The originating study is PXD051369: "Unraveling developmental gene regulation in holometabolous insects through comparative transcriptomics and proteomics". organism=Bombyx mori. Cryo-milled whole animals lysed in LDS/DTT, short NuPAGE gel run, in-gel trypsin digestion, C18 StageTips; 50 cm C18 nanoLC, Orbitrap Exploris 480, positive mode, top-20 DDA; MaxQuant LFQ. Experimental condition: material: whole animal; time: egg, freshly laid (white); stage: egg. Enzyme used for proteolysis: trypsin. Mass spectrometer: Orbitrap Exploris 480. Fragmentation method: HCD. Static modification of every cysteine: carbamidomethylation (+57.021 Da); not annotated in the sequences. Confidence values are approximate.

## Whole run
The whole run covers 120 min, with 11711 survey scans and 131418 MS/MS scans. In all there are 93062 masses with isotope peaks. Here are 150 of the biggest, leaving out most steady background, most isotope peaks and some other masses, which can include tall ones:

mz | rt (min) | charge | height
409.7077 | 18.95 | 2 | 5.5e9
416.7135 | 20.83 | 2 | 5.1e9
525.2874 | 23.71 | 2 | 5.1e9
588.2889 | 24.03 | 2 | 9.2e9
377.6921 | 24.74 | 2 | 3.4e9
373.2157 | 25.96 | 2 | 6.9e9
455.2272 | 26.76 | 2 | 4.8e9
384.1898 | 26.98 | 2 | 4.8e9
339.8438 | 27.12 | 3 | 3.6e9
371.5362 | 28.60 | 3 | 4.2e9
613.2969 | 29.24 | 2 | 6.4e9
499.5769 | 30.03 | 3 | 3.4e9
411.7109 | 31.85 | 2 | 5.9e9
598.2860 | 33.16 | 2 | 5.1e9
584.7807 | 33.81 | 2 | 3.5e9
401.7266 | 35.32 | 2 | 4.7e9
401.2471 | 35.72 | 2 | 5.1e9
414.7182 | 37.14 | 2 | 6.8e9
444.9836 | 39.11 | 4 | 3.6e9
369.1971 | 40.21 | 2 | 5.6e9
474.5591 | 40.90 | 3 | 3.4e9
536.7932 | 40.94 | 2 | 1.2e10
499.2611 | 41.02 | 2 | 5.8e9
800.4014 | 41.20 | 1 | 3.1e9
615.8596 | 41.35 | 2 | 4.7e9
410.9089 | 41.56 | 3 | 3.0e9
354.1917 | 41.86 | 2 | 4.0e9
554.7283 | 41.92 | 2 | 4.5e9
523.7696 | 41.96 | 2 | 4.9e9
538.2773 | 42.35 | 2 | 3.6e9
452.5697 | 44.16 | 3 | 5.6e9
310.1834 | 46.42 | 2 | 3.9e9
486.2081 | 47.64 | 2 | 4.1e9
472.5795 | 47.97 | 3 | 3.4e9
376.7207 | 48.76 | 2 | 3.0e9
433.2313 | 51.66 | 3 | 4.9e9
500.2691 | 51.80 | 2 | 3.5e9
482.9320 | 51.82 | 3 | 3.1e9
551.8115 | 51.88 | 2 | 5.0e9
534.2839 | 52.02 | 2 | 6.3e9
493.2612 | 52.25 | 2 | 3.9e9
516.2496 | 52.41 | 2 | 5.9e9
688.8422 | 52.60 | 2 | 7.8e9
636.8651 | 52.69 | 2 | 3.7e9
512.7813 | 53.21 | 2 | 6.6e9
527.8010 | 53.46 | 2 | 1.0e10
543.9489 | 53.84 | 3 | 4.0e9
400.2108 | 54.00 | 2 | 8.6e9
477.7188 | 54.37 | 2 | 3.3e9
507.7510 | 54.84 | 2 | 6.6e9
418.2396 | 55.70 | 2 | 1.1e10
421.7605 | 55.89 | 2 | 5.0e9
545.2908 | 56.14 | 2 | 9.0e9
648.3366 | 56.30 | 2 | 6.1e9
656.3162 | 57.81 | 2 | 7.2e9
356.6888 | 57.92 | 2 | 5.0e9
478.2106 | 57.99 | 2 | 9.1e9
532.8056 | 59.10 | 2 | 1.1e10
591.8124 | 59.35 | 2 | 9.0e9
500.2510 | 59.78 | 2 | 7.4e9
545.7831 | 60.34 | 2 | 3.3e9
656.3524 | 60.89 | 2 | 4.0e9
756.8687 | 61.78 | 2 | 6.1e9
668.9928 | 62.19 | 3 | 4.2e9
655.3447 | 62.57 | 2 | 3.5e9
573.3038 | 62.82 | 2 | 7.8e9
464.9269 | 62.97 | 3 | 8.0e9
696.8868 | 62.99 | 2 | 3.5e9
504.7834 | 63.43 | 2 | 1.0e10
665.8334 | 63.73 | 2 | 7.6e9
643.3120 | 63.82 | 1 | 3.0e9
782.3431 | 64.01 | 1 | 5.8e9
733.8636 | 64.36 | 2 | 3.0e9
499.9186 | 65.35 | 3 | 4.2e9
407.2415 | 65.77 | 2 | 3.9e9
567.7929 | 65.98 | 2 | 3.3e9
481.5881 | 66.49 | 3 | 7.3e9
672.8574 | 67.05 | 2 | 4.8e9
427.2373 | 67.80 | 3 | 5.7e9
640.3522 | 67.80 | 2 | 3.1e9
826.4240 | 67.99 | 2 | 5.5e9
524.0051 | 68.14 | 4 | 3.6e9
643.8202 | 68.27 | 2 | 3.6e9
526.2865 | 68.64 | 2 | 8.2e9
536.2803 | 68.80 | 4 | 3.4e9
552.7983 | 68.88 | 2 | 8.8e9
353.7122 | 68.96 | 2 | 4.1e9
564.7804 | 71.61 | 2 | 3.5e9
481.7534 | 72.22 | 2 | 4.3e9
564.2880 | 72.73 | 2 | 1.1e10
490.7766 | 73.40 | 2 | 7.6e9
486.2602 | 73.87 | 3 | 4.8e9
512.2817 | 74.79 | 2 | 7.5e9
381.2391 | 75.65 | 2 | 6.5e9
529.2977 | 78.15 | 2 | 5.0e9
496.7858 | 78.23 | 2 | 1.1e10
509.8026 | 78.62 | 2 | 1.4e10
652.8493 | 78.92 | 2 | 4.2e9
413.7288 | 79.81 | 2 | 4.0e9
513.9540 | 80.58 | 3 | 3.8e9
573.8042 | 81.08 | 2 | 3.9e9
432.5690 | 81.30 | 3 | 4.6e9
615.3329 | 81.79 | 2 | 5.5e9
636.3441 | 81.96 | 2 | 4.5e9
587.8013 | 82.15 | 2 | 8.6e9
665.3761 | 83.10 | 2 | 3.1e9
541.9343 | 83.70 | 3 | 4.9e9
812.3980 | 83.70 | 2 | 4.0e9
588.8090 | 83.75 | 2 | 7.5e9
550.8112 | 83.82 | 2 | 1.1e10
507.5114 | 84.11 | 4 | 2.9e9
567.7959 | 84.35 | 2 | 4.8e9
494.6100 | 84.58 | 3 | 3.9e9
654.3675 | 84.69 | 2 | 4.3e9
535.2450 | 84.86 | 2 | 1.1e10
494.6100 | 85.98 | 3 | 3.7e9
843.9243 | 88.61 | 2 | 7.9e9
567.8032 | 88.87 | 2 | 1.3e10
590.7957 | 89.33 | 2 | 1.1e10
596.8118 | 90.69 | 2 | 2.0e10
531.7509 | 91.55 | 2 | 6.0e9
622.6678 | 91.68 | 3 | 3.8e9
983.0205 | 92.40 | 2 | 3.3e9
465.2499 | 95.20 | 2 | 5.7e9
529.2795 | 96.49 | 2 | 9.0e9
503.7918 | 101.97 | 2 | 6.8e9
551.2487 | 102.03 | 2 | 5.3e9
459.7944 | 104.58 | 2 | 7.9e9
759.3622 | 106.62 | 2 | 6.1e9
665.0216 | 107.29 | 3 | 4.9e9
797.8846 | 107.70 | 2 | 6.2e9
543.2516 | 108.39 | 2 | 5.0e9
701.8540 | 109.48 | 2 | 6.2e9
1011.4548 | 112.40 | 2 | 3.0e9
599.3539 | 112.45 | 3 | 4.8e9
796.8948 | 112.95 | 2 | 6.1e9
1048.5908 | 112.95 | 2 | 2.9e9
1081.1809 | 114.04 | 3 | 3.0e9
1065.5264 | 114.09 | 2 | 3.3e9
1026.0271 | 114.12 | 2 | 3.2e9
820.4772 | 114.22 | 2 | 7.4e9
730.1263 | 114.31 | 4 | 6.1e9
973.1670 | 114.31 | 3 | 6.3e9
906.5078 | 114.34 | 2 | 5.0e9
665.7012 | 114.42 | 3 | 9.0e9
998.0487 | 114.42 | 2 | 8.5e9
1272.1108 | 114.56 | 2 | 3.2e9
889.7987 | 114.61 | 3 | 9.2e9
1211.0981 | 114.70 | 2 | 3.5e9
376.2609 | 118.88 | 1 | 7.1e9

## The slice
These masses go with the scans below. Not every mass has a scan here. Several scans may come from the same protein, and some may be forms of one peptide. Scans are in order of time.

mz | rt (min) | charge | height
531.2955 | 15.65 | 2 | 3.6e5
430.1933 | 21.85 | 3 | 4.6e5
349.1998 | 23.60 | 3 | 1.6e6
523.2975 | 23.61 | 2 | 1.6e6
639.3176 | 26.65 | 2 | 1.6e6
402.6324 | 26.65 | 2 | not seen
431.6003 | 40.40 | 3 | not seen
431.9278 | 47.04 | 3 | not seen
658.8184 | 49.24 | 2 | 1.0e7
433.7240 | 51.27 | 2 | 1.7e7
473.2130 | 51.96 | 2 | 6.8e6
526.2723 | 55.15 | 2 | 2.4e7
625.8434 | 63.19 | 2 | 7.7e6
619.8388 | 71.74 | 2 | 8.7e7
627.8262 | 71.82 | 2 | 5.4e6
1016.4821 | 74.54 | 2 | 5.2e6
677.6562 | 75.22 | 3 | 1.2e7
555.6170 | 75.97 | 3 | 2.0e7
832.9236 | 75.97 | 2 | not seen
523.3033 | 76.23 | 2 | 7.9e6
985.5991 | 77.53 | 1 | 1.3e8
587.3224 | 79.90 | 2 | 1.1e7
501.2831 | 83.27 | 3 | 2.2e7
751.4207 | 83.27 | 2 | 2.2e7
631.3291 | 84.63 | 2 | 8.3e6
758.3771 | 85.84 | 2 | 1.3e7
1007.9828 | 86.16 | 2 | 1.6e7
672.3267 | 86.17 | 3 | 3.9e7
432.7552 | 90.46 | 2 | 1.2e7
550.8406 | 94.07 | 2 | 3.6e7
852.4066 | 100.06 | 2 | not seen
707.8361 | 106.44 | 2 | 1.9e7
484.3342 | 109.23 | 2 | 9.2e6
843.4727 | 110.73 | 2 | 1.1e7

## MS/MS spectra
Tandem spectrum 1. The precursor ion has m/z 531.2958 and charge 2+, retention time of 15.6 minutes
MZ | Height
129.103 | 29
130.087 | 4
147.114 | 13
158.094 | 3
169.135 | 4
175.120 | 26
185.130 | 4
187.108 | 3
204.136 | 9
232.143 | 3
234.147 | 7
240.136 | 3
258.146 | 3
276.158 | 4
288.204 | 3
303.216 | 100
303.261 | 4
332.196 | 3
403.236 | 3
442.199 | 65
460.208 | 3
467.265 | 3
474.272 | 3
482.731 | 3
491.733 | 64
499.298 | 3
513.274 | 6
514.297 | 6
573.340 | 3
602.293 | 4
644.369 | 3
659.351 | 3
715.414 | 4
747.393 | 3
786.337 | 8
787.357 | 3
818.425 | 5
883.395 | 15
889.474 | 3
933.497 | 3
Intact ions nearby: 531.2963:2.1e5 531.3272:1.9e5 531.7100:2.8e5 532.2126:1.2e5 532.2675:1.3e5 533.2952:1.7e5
Matched peaks: y1 +K = 147.114, y2 +G = 204.136, y3 +Q = 332.196, y4 +A = 403.236, y5 +A = 474.272, y6 +V = 573.340, y7 +A = 644.369, y8 +A = 715.414, y10 +AM[+15.9949] = 933.497, b7 = 659.351, y1-H2O = 129.103, y1-NH3 = 130.087, y2-NH3 = 187.108, prec-CH4SO(2+) = 499.298
Proposed peptide: KAM[+15.9949]AAVAAQGK, 90%

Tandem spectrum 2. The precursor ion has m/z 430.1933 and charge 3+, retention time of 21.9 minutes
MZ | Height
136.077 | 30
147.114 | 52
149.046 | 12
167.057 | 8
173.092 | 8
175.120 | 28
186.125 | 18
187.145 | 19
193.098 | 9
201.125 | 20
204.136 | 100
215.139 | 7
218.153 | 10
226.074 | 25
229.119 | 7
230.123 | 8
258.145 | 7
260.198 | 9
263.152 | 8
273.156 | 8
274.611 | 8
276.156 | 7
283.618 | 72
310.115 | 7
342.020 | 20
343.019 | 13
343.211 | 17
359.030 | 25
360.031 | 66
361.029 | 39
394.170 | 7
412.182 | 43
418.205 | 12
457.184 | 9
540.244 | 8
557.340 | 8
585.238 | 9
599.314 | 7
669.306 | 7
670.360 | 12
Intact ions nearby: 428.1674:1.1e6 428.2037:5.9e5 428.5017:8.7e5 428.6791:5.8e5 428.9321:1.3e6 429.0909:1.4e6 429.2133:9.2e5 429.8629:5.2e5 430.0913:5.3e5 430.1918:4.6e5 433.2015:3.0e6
Matched peaks: y1 +R = 175.120, y3 +QD = 418.205, y5 +NH = 669.306, b3 +HGD = 310.115, b4 +F = 457.184, Imm-Y = 136.077
Proposed peptide: HGDFYNHQDR, 40%; alternatively none of these, 60%

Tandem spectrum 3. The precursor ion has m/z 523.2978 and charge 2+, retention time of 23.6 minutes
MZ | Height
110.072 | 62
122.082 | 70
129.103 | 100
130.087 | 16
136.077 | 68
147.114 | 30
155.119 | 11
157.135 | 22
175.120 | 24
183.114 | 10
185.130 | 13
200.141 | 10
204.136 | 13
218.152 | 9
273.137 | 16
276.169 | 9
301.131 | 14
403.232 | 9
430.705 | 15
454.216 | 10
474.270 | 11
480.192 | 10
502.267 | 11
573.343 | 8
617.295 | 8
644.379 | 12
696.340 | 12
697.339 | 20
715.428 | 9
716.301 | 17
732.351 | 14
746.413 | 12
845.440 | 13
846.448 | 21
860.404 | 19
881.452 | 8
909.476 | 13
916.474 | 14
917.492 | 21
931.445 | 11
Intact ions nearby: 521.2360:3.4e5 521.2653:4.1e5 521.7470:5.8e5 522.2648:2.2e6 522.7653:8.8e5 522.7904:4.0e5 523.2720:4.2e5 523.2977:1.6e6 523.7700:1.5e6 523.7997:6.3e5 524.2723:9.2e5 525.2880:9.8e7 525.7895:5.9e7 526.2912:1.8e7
Relative to scan 1, the neutral mass is about 16.00 Da lighter. The peaks in common include scan 1's y1, y2, y4, y5, y6 and y7. Moved by the same mass: scan 1's y10 to 917.492.
Matched peaks: y1 +K = 147.114, y2 +G = 204.136, y4 +AQ = 403.232, y5 +A = 474.270, y6 +V = 573.343, y7 +A = 644.379, y9 +MA = 846.448, y10 +A = 917.492, b2 +KA = 200.141, y1-H2O = 129.103, y1-NH3 = 130.087, b2-NH3 = 183.114
Proposed peptide: KAMAAVAAQGK, 99%

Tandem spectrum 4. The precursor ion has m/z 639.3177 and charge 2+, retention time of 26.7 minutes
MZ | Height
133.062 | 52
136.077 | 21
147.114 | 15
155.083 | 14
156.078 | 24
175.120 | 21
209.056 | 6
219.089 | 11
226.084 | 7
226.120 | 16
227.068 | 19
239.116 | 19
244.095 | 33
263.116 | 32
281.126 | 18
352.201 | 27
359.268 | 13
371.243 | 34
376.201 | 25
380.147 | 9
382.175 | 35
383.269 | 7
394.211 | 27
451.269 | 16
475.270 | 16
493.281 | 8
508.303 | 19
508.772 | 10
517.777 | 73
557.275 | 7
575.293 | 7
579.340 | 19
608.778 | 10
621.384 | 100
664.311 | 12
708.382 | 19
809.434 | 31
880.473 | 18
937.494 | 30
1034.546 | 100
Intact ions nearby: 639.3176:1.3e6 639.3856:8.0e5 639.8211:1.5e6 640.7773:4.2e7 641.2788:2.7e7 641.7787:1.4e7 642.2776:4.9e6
Matched peaks: y1 +R = 175.120, y3 +PV = 371.243, y4 +H = 508.303, y5 +A = 579.340, y6 +E = 708.382, y7 +T = 809.434, y8 +A = 880.473, y9 +G = 937.494, y10 +P = 1034.546, y10(2+) = 517.777, b2 +DQ = 244.095, y10-H2O(2+) = 508.772, b2-H2O = 226.084, b2-NH3 = 227.068, internal-PG = 155.083, internal-QP = 226.120
Proposed peptide: DQPGATEAHPVR, 99%

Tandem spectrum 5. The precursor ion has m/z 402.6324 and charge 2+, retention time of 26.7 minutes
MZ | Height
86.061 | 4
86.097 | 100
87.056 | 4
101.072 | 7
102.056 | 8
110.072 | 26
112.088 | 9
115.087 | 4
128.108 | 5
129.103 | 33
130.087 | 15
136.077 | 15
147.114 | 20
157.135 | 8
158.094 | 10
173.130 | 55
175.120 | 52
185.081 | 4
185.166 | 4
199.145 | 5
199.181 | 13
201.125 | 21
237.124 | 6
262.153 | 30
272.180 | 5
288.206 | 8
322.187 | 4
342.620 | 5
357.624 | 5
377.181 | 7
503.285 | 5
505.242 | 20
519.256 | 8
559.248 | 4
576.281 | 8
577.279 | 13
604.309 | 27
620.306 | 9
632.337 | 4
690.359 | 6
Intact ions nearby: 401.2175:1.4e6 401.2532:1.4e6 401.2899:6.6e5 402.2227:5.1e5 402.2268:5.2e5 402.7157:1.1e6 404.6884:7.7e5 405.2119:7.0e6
Matched peaks: none made
Proposed peptide: unassigned

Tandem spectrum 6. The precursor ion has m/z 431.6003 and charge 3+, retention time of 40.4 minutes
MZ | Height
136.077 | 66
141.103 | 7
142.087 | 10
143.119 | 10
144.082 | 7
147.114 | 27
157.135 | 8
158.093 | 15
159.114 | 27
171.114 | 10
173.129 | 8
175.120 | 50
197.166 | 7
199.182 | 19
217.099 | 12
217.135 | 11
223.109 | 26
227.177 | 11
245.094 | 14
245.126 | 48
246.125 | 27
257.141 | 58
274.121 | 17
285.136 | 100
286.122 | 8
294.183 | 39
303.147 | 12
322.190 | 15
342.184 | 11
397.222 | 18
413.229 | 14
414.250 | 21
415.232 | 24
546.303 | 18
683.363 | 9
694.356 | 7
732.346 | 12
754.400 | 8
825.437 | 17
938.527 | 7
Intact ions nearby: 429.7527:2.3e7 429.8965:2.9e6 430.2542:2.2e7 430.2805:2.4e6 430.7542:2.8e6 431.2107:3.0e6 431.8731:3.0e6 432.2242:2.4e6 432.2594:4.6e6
Matched peaks: y1 +R = 175.120, y5 = 546.303, y6 +H = 683.363, y6(2+) = 342.184, y7 +A = 754.400, y8 +A = 825.437, y9 +I = 938.527, y1-NH3 = 158.093
Proposed peptide: KIIIAAHGNSLR, 99%

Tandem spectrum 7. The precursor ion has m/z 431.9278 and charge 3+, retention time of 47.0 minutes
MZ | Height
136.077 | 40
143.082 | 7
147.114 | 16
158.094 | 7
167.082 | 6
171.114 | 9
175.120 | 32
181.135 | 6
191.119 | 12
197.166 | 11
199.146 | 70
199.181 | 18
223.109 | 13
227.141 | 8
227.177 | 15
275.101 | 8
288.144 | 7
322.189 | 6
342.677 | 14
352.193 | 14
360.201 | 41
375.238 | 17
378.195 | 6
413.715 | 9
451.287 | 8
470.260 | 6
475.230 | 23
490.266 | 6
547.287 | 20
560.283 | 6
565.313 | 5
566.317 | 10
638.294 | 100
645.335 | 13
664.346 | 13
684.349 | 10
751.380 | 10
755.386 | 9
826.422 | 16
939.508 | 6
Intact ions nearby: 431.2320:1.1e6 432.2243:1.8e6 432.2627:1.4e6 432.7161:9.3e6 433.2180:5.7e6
Relative to scan 6, this peptide measures about 0.98 Da heavier. Shared peaks include scan 6's y1. Moved by the same mass, divided by the ion's charge: that scan's y5 to 547.287, y6 to 684.349, y6(2+) to 342.677, y7 to 755.386, y8 to 826.422.
Matched peaks: y1 +R = 175.120, y3 +SL = 375.238, y4 +N[+0.9840] = 490.266, y5 +G = 547.287, y6 +H = 684.349, y6(2+) = 342.677, y7 +A = 755.386, y7(2+) = 378.195, y8 +A = 826.422, y8(2+) = 413.715, y9 +I = 939.508, y9(2+) = 470.260, y1-NH3 = 158.094
Proposed peptide: KIIIAAHGN[+0.9840]SLR, 99%

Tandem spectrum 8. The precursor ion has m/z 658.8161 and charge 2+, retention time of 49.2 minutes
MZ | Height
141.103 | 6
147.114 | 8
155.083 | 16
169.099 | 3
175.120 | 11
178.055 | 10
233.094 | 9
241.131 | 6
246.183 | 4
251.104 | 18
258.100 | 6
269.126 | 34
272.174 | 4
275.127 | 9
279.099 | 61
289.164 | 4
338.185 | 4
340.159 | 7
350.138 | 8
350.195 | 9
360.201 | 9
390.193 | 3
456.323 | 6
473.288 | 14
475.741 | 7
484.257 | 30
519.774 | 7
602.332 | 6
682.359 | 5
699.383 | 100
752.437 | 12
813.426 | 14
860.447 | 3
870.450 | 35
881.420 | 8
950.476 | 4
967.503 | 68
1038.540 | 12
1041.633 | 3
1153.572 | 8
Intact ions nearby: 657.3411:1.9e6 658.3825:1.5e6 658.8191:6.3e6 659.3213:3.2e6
Matched peaks: y1 +R = 175.120, y2 +N = 289.164, y3 +A = 360.201, y4 +L = 473.288, y5 +E = 602.332, y6 +P = 699.383, y6(2+) = 350.195, y7 +N = 813.426, y8 +G = 870.450, y9 +P = 967.503, y9(2+) = 484.257, y10 +A = 1038.540, y10(2+) = 519.774, y11 +D = 1153.572, b2 +YD = 279.099, b3 +A = 350.138, y6-NH3 = 682.359, y9-NH3 = 950.476, y9-NH3(2+) = 475.741, a2 = 251.104, internal-AP-CO = 141.103, internal-PG = 155.083, internal-AP = 169.099, internal-PGN = 269.126
Proposed peptide: YDAPGNPELANR, 99%

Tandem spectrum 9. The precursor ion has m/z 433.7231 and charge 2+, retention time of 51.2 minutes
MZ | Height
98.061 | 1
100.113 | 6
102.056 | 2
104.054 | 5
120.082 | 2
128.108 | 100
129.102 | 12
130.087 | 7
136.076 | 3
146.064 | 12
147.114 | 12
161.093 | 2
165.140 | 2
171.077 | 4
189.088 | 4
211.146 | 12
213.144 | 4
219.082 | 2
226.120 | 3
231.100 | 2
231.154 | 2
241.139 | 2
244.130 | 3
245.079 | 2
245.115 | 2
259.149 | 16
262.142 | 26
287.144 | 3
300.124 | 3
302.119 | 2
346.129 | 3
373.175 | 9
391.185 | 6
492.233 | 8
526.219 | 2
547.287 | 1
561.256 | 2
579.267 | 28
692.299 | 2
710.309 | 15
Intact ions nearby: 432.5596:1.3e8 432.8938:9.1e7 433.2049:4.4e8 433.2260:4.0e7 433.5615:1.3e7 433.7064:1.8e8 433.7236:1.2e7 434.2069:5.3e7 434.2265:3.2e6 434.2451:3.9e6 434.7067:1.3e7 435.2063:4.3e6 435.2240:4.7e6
Matched peaks: none made
Proposed peptide: none found

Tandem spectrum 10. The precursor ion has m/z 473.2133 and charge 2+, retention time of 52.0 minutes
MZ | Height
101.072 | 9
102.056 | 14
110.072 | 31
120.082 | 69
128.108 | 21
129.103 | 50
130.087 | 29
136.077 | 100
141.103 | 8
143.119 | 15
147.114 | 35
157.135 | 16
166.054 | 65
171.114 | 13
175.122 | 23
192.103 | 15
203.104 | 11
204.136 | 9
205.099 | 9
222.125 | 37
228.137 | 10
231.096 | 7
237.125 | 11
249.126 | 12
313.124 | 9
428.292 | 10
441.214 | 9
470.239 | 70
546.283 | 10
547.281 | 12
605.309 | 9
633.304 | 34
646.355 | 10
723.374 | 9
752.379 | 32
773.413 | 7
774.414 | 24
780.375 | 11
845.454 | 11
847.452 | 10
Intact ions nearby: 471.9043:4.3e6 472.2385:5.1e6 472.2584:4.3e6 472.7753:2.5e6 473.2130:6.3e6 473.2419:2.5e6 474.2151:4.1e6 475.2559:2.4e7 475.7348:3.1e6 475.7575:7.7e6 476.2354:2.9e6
Matched peaks: y1 +M[+15.9949] = 166.054, y2 +F = 313.124, b4 = 470.239, b5 +Y = 633.304, b6 +F = 780.375, y1-CH4SO = 102.056, y2-CH4SO = 249.126, a5 = 605.309, a6 = 752.379, prec-CH4SO(2+) = 441.214, Imm-F = 120.082, Imm-Y = 136.077
Proposed peptide: RTPDYFM[+15.9949], 95%

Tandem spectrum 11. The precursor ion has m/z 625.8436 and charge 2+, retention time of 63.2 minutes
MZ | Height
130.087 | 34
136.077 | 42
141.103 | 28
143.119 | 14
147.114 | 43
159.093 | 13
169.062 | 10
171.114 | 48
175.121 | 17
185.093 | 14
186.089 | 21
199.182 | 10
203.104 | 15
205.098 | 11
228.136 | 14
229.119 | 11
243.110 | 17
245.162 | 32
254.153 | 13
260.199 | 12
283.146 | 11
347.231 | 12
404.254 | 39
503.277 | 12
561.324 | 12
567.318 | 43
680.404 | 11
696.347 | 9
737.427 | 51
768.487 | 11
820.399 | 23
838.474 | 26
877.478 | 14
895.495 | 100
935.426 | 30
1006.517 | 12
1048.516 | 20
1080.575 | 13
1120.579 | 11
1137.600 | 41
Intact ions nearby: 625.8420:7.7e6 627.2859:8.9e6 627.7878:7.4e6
Matched peaks: y1 +K = 147.114, y2 +L = 260.199, y3 +S = 347.231, y4 +G = 404.254, y5 +Y = 567.318, y6 +L = 680.404, y7 +G = 737.427, y8 +T = 838.474, y9 +G = 895.495, y11 +GQ = 1080.575, y12 +G = 1137.600, b2 +LG = 171.114, b3 +G = 228.136, y1-NH3 = 130.087, y9-H2O = 877.478, y10-H2O(2+) = 503.277, y12-NH3 = 1120.579, a2 = 143.119, internal-GQ = 186.089, internal-GGQ = 243.110, Imm-Y = 136.077
Proposed peptide: LGGQGTGLYGSLK, 99%

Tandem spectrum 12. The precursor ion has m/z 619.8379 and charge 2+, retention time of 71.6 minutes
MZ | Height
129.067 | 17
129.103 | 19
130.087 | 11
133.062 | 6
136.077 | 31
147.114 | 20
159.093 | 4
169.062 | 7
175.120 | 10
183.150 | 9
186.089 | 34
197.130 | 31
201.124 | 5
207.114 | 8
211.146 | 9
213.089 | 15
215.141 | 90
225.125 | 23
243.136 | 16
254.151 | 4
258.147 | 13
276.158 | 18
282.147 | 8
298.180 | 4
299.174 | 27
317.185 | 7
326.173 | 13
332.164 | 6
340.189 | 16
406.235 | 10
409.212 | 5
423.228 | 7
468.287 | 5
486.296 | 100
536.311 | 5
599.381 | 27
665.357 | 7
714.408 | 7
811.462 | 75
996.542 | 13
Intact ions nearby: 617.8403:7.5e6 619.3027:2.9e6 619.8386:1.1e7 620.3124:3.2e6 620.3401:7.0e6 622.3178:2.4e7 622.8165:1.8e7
Matched peaks: y1 +K = 147.114, y2 +E = 276.158, y4 +PI = 486.296, y5 +I = 599.381, y6 +D = 714.408, y7 +P = 811.462, y7(2+) = 406.235, y9 +GQ = 996.542, b2 +EI = 243.136, y1-H2O = 129.103, y1-NH3 = 130.087, y2-H2O = 258.147, y4-H2O = 468.287, b2-H2O = 225.125, b3-H2O = 282.147, a2 = 215.141, internal-IP-CO = 183.150, internal-GQ = 186.089, internal-IP = 211.146, internal-PD = 213.089, internal-IGQ = 299.174, internal-PDI = 326.173, internal-PIE = 340.189, internal-PDIP = 423.228, internal-PDIPI = 536.311, internal-PDIPIE = 665.357
Proposed peptide: EIGQPDIPIEK, 99%

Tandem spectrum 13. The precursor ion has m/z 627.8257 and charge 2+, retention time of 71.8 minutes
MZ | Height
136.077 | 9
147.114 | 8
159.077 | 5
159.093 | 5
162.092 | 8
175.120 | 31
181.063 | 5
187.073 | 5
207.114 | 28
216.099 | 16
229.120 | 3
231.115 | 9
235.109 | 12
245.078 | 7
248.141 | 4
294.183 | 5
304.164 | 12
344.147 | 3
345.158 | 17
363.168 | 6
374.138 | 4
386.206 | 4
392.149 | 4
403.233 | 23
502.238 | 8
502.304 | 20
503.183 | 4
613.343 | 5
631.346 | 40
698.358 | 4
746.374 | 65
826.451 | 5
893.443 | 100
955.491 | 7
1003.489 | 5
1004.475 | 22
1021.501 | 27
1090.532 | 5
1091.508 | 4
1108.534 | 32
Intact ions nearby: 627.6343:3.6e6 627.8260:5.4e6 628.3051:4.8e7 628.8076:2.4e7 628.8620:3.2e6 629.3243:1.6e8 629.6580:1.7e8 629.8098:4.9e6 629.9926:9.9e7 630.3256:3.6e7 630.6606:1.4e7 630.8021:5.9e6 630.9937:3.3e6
Matched peaks: y1 +K = 147.114, y2 +F = 294.183, y5 +EFQ = 698.358, y6 +K = 826.451, y7 +E = 955.491, b2 +DA = 187.073, b9 = 1108.534, b9-H2O = 1090.532, b9-NH3 = 1091.508, a2 = 159.077
Proposed peptide: DAIEKEFQFK, 90%
Likely also present: FSQFDEVVER (2+, m/z 628.31): y1 = 175.120, b2 = 235.109, y2 = 304.164, b3 = 363.168, y3 = 403.233, y4 = 502.304, y5 = 631.346, y6 = 746.374, y7 = 893.443, y8 = 1021.501

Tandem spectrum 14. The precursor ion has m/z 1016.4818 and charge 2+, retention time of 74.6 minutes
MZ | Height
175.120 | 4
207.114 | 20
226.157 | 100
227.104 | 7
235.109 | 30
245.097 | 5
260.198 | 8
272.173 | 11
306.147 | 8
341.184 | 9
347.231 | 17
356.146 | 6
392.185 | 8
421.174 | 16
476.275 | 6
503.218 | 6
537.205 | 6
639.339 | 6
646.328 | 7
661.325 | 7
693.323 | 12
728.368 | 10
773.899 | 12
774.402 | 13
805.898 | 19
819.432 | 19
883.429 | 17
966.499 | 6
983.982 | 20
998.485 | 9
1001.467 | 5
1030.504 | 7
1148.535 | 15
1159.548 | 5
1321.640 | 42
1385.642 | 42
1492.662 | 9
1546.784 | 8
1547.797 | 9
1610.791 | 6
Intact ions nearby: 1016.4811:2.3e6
Matched peaks: y2 +LK = 260.198, y3 +S = 347.231, y4 +E = 476.275, y5 +Y = 639.339, y7 +PM[+15.9949] = 883.429, y8 +F = 1030.504, y9 +E = 1159.548, y11 +PE = 1385.642, y11(2+) = 693.323, y13 +PK = 1610.791, y13(2+) = 805.898, b2 +YA = 235.109, b3 +A = 306.147, b4 +D = 421.174, b6 +PK = 646.328, b9 +PEE = 1001.467, b10 +F = 1148.535, y7-CH4SO = 819.432, y8-CH4SO = 966.499, y11-CH4SO = 1321.640, y11-CH4SO(2+) = 661.325, y13-CH4SO = 1546.784, y13-CH4SO(2+) = 773.899, a2 = 207.114, prec-CH4SO(2+) = 983.982, internal-PK = 226.157, internal-PE = 227.104, internal-PM[+15.9949] = 245.097, internal-DPK = 341.184, internal-PEE = 356.146, internal-PEEF = 503.218, internal-PM[+15.9949]YE = 537.205, internal-PKPEEF = 728.368, y13-CH4SO(2+) isotope = 774.402, y13-CH4SO isotope = 1547.797
Proposed peptide: YAADPKPEEFPM[+15.9949]YESLK at M+1, 90%; alternatively YAADPKPEEFP[+15.9949]MYESLK at M+1, 5%
The peaks do not settle the modification site.

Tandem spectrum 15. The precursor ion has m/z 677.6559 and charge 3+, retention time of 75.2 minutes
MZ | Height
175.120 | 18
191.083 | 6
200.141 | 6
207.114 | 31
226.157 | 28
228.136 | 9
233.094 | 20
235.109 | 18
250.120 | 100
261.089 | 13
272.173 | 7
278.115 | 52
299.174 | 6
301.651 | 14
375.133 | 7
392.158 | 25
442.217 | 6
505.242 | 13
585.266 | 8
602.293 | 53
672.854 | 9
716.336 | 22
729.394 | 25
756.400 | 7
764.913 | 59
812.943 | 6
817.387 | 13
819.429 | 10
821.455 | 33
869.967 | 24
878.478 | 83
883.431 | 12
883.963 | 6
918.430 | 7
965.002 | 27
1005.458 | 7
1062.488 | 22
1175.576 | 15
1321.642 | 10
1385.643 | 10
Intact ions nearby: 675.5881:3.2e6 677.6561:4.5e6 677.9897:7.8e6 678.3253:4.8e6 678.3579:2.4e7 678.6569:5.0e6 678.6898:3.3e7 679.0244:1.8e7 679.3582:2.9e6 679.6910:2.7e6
Matched peaks: y7 = 883.431, y7(2+) = 442.217, y11 = 1385.643, b2 +YA = 235.109, y7-CH4SO = 819.429, a2 = 207.114
Proposed peptide: YAADPKPEEFPM[+15.9949]YESLK, 60%; alternatively none of these, 40%

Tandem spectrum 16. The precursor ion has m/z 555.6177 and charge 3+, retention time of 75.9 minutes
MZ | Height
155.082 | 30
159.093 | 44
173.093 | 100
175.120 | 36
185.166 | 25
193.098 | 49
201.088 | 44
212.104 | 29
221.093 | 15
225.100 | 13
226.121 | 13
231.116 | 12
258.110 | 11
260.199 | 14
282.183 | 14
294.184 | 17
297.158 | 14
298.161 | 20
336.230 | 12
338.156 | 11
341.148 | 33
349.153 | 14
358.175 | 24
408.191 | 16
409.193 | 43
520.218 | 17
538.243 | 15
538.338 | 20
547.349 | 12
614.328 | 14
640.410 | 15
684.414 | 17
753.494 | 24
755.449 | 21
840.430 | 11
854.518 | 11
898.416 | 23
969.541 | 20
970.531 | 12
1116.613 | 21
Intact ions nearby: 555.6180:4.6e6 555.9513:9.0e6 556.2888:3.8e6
Matched peaks: y2 +LK = 260.199, y5 +TSV = 547.349, y6 +H = 684.414, y7 +A = 755.449, y8 +V = 854.518, y9 +D = 969.541, y10 +F = 1116.613, b2 +AE = 201.088, b3 +G = 258.110, y11-NH3(2+) = 614.328, a2 = 173.093, internal-GYQ = 349.153
Proposed peptide: AEGYQFDVAHTSVLK, 99%

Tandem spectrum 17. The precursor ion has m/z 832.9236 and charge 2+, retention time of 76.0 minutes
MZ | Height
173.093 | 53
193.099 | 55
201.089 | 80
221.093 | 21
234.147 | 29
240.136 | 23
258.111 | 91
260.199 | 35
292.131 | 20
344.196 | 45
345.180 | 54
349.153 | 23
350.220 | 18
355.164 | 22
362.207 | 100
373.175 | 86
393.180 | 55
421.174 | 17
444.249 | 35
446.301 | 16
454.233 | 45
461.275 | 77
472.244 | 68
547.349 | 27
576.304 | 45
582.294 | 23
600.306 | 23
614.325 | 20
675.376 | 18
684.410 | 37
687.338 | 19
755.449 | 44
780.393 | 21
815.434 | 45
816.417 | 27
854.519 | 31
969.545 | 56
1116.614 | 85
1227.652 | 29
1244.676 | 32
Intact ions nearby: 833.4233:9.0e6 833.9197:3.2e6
Same neutral mass as scan 16, in a different charge state and at about the same time. Recurring here: that scan's b3, y2, y5, y6, y7, y8, y9 and y10.
Matched peaks: y2 +LK = 260.199, y4 +SV = 446.301, y5 +T = 547.349, y6 +H = 684.410, y7 +A = 755.449, y8 +V = 854.519, y9 +D = 969.545, y10 +F = 1116.614, y11 +Q = 1244.676, b2 +AE = 201.089, b3 +G = 258.111, b4 +Y = 421.174, y11-NH3 = 1227.652, y11-NH3(2+) = 614.325, a2 = 173.093, a4 = 393.180, internal-GYQ = 349.153
Proposed peptide: AEGYQFDVAHTSVLK, 99%

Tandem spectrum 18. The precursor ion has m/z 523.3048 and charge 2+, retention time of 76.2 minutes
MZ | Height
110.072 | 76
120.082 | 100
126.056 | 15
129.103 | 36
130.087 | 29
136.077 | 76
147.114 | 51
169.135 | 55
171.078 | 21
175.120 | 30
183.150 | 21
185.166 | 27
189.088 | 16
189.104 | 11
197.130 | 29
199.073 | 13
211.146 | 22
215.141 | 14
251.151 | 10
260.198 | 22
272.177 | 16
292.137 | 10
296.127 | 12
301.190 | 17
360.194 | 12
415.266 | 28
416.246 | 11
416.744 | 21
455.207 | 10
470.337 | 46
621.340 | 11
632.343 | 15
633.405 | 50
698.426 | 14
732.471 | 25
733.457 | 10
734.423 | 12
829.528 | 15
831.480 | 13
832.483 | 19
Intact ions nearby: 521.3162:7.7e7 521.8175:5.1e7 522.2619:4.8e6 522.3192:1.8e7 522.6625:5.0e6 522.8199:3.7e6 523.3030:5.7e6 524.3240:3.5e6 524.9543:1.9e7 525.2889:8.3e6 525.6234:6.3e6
Matched peaks: y1 +K = 147.114, y2 +I = 260.198, y4 +PI = 470.337, y5 +Y = 633.405, y6 +V = 732.471, y7 +P = 829.528, y7(2+) = 415.266, y1-H2O = 129.103, y1-NH3 = 130.087, b2-H2O = 199.073, b3-H2O = 296.127, a2 = 189.088, internal-PVY = 360.194, Imm-Y = 136.077
Proposed peptide: ESPVYPIIK, 99%

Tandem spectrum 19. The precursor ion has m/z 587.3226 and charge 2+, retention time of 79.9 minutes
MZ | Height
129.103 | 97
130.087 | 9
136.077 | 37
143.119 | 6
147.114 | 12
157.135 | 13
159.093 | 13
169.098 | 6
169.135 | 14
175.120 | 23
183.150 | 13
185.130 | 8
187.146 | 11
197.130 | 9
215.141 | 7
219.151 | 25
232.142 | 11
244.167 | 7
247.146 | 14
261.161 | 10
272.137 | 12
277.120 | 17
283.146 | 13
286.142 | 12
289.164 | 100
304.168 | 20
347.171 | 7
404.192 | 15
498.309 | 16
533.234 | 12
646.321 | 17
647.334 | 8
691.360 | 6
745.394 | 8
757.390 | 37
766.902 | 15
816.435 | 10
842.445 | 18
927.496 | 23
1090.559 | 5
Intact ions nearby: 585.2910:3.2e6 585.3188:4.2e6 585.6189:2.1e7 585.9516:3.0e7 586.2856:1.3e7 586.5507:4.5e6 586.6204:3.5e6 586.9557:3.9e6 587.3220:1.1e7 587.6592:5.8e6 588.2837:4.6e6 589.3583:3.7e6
Matched peaks: y1 +R = 175.120, y6 = 757.390, y8 +GL = 927.496, b2 +FV = 247.146, b3 +G = 304.168, a2 = 219.151
Proposed peptide: FVGLPEDQIR, 90%

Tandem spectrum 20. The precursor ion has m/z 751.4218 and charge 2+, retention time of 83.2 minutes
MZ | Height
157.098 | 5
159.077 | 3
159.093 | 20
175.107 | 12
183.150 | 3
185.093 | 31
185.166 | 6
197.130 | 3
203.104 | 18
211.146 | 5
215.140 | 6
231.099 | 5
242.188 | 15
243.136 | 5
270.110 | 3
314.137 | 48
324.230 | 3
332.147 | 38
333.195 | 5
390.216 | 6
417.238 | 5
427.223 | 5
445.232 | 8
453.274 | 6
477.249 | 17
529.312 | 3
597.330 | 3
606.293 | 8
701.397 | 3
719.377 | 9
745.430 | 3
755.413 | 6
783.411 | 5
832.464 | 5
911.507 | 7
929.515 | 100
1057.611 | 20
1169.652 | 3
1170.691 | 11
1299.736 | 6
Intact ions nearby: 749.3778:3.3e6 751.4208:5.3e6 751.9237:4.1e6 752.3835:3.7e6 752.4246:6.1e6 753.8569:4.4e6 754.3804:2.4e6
Matched peaks: y2 +WK = 333.195, y3 +G = 390.216, y4 +S = 477.249, y5 +E = 606.293, y6 +L = 719.377, y7 +L = 832.464, y8 +P = 929.515, y9 +K = 1057.611, y9(2+) = 529.312, y10 +L = 1170.691, y11 +E = 1299.736, b2 +TT = 203.104, b3 +E = 332.147, b4 +L = 445.232, b11 = 1169.652, y8-H2O = 911.507, b2-H2O = 185.093, b3-H2O = 314.137, b4-H2O = 427.223, a2 = 175.107, a4 = 417.238, internal-PL-CO = 183.150, internal-PL = 211.146, internal-EL-CO = 215.140, internal-TE = 231.099, internal-LK = 242.188, internal-EL = 243.136, internal-PLL = 324.230, internal-PLLE = 453.274, internal-PLLESG = 597.330, Imm-W = 159.093
Proposed peptide: TTELKPLLESGWK, 99%

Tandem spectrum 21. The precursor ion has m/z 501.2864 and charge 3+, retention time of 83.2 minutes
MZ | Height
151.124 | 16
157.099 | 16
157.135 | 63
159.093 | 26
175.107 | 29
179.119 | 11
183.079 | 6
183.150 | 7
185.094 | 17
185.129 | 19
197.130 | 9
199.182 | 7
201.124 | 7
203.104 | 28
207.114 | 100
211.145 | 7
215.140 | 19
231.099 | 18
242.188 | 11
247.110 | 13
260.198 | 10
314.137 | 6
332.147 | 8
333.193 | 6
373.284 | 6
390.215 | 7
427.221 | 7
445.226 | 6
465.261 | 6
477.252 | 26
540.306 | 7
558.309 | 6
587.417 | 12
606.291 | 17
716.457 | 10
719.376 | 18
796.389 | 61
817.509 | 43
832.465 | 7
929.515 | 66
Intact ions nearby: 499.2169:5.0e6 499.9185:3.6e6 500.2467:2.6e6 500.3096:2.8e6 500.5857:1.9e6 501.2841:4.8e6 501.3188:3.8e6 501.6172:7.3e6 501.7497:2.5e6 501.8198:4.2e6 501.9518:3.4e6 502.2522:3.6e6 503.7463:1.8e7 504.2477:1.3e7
The same neutral mass as scan 20, in a different charge state and at about the same time. Recurring here: scan 20's b3, y2, y3, y4, y5, y6, y7 and y8.
Matched peaks: y2 +WK = 333.193, y3 +G = 390.215, y4 +S = 477.252, y5 +E = 606.291, y6 +L = 719.376, y7 +L = 832.465, y8 +P = 929.515, y8(2+) = 465.261, b2 +TT = 203.104, b3 +E = 332.147, b2-H2O = 185.094, b3-H2O = 314.137, b4-H2O = 427.221, a2 = 175.107, internal-PLLES = 540.306, Imm-W = 159.093
Proposed peptide: TTELKPLLESGWK, 90%

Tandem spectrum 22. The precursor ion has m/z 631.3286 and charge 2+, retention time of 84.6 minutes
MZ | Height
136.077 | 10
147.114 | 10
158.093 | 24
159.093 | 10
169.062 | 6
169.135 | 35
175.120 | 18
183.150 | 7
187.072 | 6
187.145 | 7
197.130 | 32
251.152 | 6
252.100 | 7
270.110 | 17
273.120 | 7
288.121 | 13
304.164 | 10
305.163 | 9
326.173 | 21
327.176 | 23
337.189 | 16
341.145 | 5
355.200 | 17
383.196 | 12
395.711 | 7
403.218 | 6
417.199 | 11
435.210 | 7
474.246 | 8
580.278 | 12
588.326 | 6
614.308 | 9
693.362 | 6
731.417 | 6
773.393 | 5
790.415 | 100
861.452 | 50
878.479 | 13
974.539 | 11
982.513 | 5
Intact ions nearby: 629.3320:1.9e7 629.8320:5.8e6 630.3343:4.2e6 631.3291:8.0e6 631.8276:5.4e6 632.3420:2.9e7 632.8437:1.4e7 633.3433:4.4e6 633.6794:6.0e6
Matched peaks: y1 +R = 175.120, y2 +E = 304.164, y4 +FE = 580.278, y5 +I = 693.362, y6 +P = 790.415, y6(2+) = 395.711, y7 +A = 861.452, y8 +I = 974.539, b2 +EG = 187.072, b3 +T = 288.121, y1-NH3 = 158.093, y6-NH3 = 773.393, b2-H2O = 169.062, b3-H2O = 270.110, b4-H2O = 383.196
Proposed peptide: EGTIAPIFEER, 99%

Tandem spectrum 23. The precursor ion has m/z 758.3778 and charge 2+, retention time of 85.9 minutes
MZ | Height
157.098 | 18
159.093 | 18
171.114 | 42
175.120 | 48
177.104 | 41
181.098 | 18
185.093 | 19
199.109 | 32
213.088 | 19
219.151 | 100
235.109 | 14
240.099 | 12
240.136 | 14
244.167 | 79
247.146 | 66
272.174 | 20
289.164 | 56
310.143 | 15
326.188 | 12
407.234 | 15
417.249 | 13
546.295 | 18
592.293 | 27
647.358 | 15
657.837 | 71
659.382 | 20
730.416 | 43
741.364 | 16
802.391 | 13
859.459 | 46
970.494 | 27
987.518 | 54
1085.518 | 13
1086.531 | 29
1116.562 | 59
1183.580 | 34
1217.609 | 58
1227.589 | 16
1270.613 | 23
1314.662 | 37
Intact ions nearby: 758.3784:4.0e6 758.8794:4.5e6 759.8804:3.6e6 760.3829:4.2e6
Matched peaks: y2 +PK = 244.167, y3 +Y = 407.234, y8 = 970.494, y9 +D = 1085.518, b2 +VF = 247.146, a2 = 219.151
Proposed peptide: VFSPDGTYELYPK, 90%

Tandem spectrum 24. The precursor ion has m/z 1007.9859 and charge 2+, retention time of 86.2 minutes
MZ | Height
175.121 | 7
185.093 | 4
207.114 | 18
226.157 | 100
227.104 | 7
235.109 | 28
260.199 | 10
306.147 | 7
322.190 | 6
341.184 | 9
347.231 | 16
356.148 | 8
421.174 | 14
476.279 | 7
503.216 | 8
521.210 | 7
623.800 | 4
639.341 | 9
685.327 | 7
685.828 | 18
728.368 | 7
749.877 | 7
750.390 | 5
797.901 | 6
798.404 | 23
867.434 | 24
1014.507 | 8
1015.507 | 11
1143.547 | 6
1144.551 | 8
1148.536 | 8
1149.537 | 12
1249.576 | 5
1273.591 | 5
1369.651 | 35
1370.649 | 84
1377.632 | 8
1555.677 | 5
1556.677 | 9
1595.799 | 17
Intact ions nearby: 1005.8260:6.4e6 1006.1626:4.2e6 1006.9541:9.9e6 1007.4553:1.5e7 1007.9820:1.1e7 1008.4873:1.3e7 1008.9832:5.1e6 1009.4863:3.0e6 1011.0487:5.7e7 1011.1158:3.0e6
Matched peaks: y2 +LK = 260.199, y3 +S = 347.231, y4 +E = 476.279, y5 +Y = 639.341, y7 +PM = 867.434, y8 +F = 1014.507, y9 +E = 1143.547, y11 +PE = 1369.651, y11(2+) = 685.327, y13(2+) +PK = 797.901, b2 +YA = 235.109, b3 +A = 306.147, b4 +D = 421.174, b10 = 1148.536, a2 = 207.114, internal-DPK = 341.184, internal-PEE = 356.148, internal-PEEF = 503.216, internal-PMYE = 521.210, internal-PKPEEF = 728.368
Proposed peptide: YAADPKPEEFPMYESLK, 99%

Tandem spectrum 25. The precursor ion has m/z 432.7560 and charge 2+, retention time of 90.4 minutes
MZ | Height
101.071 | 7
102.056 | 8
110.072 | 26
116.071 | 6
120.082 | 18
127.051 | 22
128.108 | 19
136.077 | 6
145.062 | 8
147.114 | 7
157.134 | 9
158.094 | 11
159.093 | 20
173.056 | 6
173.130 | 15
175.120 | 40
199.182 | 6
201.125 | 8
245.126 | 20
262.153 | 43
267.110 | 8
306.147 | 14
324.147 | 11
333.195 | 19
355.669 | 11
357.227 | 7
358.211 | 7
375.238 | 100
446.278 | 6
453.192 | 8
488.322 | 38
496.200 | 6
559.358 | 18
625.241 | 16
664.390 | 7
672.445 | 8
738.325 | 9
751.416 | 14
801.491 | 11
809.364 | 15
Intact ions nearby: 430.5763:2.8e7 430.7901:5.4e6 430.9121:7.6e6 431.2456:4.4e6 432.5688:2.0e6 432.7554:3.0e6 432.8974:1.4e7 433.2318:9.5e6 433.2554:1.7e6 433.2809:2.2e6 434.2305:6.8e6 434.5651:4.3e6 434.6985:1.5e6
Matched peaks: y1 +K = 147.114, y2 +W = 333.195, y3 +I = 446.278, y5 +AF = 664.390, y6 +S = 751.416, b2 +LS = 201.125, a2 = 173.130, Imm-F = 120.082, Imm-W = 159.093
Proposed peptide: LSAFIWK, 99%
Likely also present: GNWHELAILSR (3+, m/z 432.57): y1 = 175.120, y2 = 262.153, y3 = 375.238, y4 = 488.322, y5 = 559.358, y6 = 672.445, y7 = 801.491

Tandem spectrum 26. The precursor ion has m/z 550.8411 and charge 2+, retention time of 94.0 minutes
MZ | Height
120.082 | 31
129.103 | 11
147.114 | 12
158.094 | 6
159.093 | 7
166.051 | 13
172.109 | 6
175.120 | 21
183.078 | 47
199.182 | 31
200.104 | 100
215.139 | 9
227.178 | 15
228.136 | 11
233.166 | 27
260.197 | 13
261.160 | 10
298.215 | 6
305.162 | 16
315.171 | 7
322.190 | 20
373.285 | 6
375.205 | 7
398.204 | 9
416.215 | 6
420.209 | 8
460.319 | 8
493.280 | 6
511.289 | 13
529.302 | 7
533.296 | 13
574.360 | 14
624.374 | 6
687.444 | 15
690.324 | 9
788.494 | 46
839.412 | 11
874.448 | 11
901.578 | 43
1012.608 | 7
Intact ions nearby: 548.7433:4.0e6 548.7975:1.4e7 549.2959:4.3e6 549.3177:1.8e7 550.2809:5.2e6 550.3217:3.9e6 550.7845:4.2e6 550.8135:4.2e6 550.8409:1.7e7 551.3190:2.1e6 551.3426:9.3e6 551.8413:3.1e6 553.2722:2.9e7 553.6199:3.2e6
Matched peaks: y1 +K = 147.114, y2 +L = 260.197, y3 +I = 373.285, y4 +S = 460.319, y5 +N = 574.360, y6 +L = 687.444, y7 +T = 788.494, y8 +I = 901.578, b2 +AQ = 200.104, y1-H2O = 129.103, y9-NH3 = 1012.608, b2-NH3 = 183.078, a2 = 172.109, internal-IL-CO = 199.182, internal-IT = 215.139, internal-IL = 227.178, internal-LN = 228.136, internal-LNS = 315.171, internal-TLNS = 416.215
Proposed peptide: AQITLNSILK, 99%

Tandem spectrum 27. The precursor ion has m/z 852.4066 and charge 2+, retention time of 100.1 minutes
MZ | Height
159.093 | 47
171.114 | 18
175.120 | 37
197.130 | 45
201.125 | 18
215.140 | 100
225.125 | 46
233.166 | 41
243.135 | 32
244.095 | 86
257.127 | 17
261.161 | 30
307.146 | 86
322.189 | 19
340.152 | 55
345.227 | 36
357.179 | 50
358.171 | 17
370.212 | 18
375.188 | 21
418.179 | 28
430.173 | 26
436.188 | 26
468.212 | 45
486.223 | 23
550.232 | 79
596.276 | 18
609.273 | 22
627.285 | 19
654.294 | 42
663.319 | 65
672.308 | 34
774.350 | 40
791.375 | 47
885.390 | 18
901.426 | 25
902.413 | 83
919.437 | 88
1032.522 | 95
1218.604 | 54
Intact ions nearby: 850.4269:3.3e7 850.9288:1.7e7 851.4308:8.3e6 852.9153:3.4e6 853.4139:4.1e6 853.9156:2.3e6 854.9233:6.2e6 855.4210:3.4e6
Matched peaks: y2 +CK = 307.146, y3 +E = 436.188, y4 +N = 550.232, y5 +L = 663.319, y6 +Q = 791.375, y7 +Q = 919.437, y8 +I = 1032.522, y9 +W = 1218.604, b2 +EL = 243.135, b4 +DQ = 486.223, b5 +W = 672.308, y3-H2O = 418.179, y6-NH3 = 774.350, y7-H2O = 901.426, y7-NH3 = 902.413, b2-H2O = 225.125, b3-H2O = 340.152, b4-H2O = 468.212, b5-H2O = 654.294, a2 = 215.140, internal-DQ = 244.095, internal-QQ = 257.127, internal-LDQ = 357.179, internal-IQQ = 370.212, internal-DQW = 430.173, Imm-W = 159.093
Proposed peptide: ELDQWIQQLNECK, 90%

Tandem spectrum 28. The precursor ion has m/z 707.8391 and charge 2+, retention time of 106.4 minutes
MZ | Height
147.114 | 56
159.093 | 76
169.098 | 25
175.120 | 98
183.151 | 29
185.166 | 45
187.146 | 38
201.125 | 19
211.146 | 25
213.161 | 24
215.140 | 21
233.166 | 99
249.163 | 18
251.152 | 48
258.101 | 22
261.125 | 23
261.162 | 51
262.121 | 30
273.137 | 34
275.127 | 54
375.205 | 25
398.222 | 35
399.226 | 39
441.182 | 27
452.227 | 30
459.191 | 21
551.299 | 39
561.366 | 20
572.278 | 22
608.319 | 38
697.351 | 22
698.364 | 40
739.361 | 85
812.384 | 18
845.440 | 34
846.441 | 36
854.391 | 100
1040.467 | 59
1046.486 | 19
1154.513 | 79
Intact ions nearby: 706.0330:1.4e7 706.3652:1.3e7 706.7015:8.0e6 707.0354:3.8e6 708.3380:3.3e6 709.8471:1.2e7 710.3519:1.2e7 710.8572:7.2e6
Matched peaks: y1 +R = 175.120, y5 = 608.319, y6 +M = 739.361, y7 +D = 854.391, y8 +W = 1040.467, y9 +N = 1154.513, b2 +IF = 261.162, b3 +N = 375.205, a2 = 233.166, internal-FN = 262.121, Imm-W = 159.093
Proposed peptide: IFNWDMANTFR, 99%

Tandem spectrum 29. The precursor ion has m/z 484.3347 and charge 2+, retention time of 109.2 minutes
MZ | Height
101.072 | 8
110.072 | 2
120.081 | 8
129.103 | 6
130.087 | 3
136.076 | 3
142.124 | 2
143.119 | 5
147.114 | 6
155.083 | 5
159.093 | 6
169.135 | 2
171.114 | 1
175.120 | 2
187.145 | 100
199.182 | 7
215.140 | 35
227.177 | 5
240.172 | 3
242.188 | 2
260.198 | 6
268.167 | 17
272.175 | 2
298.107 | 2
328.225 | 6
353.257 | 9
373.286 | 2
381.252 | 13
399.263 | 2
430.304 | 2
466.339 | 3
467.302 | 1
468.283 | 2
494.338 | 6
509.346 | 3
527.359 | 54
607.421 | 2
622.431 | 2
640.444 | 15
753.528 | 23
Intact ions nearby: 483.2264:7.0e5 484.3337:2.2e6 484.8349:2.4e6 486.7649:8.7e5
Matched peaks: y1 +K = 147.114, y2 +L = 260.198, y3 +L = 373.286, y4 +G = 430.304, y5 +P = 527.359, y6 +L = 640.444, y7 +L = 753.528, b2 +TL = 215.140, b3 +L = 328.225, y1-H2O = 129.103, y1-NH3 = 130.087, y2-H2O = 242.188, a2 = 187.145, internal-GL-CO = 143.119, internal-PG = 155.083, internal-GL = 171.114, internal-LL-CO = 199.182, internal-LL = 227.177, internal-LPG = 268.167, internal-LLPG = 381.252
Proposed peptide: TLLLPGLLK, 99%

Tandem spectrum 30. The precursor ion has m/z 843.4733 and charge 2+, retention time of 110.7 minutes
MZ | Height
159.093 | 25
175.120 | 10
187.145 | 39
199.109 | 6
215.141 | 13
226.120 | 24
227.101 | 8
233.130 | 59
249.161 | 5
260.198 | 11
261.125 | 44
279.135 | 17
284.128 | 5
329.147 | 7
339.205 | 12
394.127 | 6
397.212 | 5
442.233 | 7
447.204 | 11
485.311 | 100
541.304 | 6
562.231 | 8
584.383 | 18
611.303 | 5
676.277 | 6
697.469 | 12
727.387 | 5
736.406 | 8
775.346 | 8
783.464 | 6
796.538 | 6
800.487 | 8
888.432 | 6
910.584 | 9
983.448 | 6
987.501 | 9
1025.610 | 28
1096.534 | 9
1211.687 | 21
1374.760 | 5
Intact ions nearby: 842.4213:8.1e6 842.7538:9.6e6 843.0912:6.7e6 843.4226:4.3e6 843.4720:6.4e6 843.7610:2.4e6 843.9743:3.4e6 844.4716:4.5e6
Matched peaks: y2 +IK = 260.198, y4 +PQ = 485.311, y5 +V = 584.383, y6 +I = 697.469, y7 +V = 796.538, y8 +N = 910.584, y9 +N[+0.9840] = 1025.610, y10 +W = 1211.687, y11 +Y = 1374.760, y12(2+) +P = 736.406, b2 +TL = 215.141, a2 = 187.145, internal-PQ = 226.120, internal-PY-CO = 233.130, internal-PY = 261.125, internal-N[+0.9840]NV = 329.147, internal-PQI = 339.205, internal-N[+0.9840]NVI = 442.233, internal-PYW = 447.204, internal-PYWN[+0.9840]N = 676.277, internal-PYWN[+0.9840]NV = 775.346, Imm-W = 159.093
Proposed peptide: TLPYWN[+0.9840]NVIVPQIK, 95%

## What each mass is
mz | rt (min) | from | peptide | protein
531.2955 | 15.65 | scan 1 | KAM[+15.9949]AAVAAQGK | PGLYM
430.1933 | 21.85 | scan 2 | HGDFYNHQDR (only a guess) | BmFucA, if the peptide is right
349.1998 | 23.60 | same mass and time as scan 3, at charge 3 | KAMAAVAAQGK | PGLYM
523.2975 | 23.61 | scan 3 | KAMAAVAAQGK | PGLYM
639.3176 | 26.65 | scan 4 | DQPGATEAHPVR | Extradiol ring-cleavage dioxygenase class III enzyme subunit B domain-containing protein (A0A8R2C643)
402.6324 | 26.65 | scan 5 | unlabelled | -
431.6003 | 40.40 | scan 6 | KIIIAAHGNSLR | PGLYM
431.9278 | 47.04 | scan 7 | KIIIAAHGN[+0.9840]SLR | PGLYM
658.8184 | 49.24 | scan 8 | YDAPGNPELANR | Extradiol ring-cleavage dioxygenase class III enzyme subunit B domain-containing protein (A0A8R2C643)
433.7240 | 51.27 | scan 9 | unlabelled | -
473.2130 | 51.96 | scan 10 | RTPDYFM[+15.9949] | Serine/threonine-protein phosphatase (A0A8R2AMW9)
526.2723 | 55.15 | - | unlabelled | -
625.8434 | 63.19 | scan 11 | LGGQGTGLYGSLK | dihydrolipoyllysine-residue acetyltransferase (A0A8R2DPL8)
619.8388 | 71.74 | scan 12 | EIGQPDIPIEK | PGLYM
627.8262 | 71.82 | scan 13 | DAIEKEFQFK | 4a-hydroxytetrahydrobiopterin dehydratase (A0A8R1WIG5)
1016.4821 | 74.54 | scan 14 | YAADPKPEEFPM[+15.9949]YESLK at M+1 (site uncertain) | PGLYM
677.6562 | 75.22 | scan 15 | YAADPKPEEFPM[+15.9949]YESLK (uncertain) | PGLYM, if the peptide is right
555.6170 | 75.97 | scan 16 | AEGYQFDVAHTSVLK | PGLYM
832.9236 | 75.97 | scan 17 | AEGYQFDVAHTSVLK | PGLYM
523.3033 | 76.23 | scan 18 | ESPVYPIIK | FRSB
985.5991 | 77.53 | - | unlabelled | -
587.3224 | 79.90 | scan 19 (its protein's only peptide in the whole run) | FVGLPEDQIR | BmFABP2 (rests on one peptide)
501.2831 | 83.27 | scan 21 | TTELKPLLESGWK | 4a-hydroxytetrahydrobiopterin dehydratase (A0A8R1WIG5)
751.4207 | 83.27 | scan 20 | TTELKPLLESGWK | 4a-hydroxytetrahydrobiopterin dehydratase (A0A8R1WIG5)
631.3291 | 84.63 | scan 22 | EGTIAPIFEER | BmFucA
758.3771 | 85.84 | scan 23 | VFSPDGTYELYPK | FRSB
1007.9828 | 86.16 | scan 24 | YAADPKPEEFPMYESLK | PGLYM
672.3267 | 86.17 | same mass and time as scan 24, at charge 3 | YAADPKPEEFPMYESLK | PGLYM
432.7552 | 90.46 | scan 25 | LSAFIWK | Extradiol ring-cleavage dioxygenase class III enzyme subunit B domain-containing protein (A0A8R2C643)
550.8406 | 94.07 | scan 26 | AQITLNSILK | PGLYM
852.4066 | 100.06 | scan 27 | ELDQWIQQLNECK | Serine/threonine-protein phosphatase (A0A8R2AMW9)
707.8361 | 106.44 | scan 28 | IFNWDMANTFR | Extradiol ring-cleavage dioxygenase class III enzyme subunit B domain-containing protein (A0A8R2C643)
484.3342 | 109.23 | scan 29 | TLLLPGLLK | FRSB
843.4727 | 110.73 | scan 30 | TLPYWN[+0.9840]NVIVPQIK | PGLYM

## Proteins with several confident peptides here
- Scans 1, 3, 6, 7, 12, 14, 16, 17, 24, 26 and 30: 7 peptides of Phosphoglycerate mutase (PGLYM, Q3S2I9). These scans cover residues 48-62, 64-84, 143-159, 165-178, 182-193 and 243-253 of its 255 residues. Scan 15 may belong here too.
- Scans 4, 8, 25 and 28: 4 peptides of Extradiol ring-cleavage dioxygenase class III enzyme subunit B domain-containing protein (A0A8R2C643). These scans cover residues 122-133, 255-266 and 289-306 of its 308 residues.
- Scans 10 and 27: 2 peptides of Serine/threonine-protein phosphatase (101737820, A0A8R2AMW9). These scans cover residues 9-21 and 303-309 of its 309 residues.
- Scans 13, 20 and 21: 2 peptides of 4a-hydroxytetrahydrobiopterin dehydratase (A0A8R1WIG5). These scans cover residues 69-81 and 87-96 of its 156 residues.
- Scans 18, 23 and 29: 3 peptides of Phenylalanine--tRNA ligase beta subunit (FRSB, E0D4V7). These scans cover residues 215-223, 288-300 and 449-457 of its 583 residues.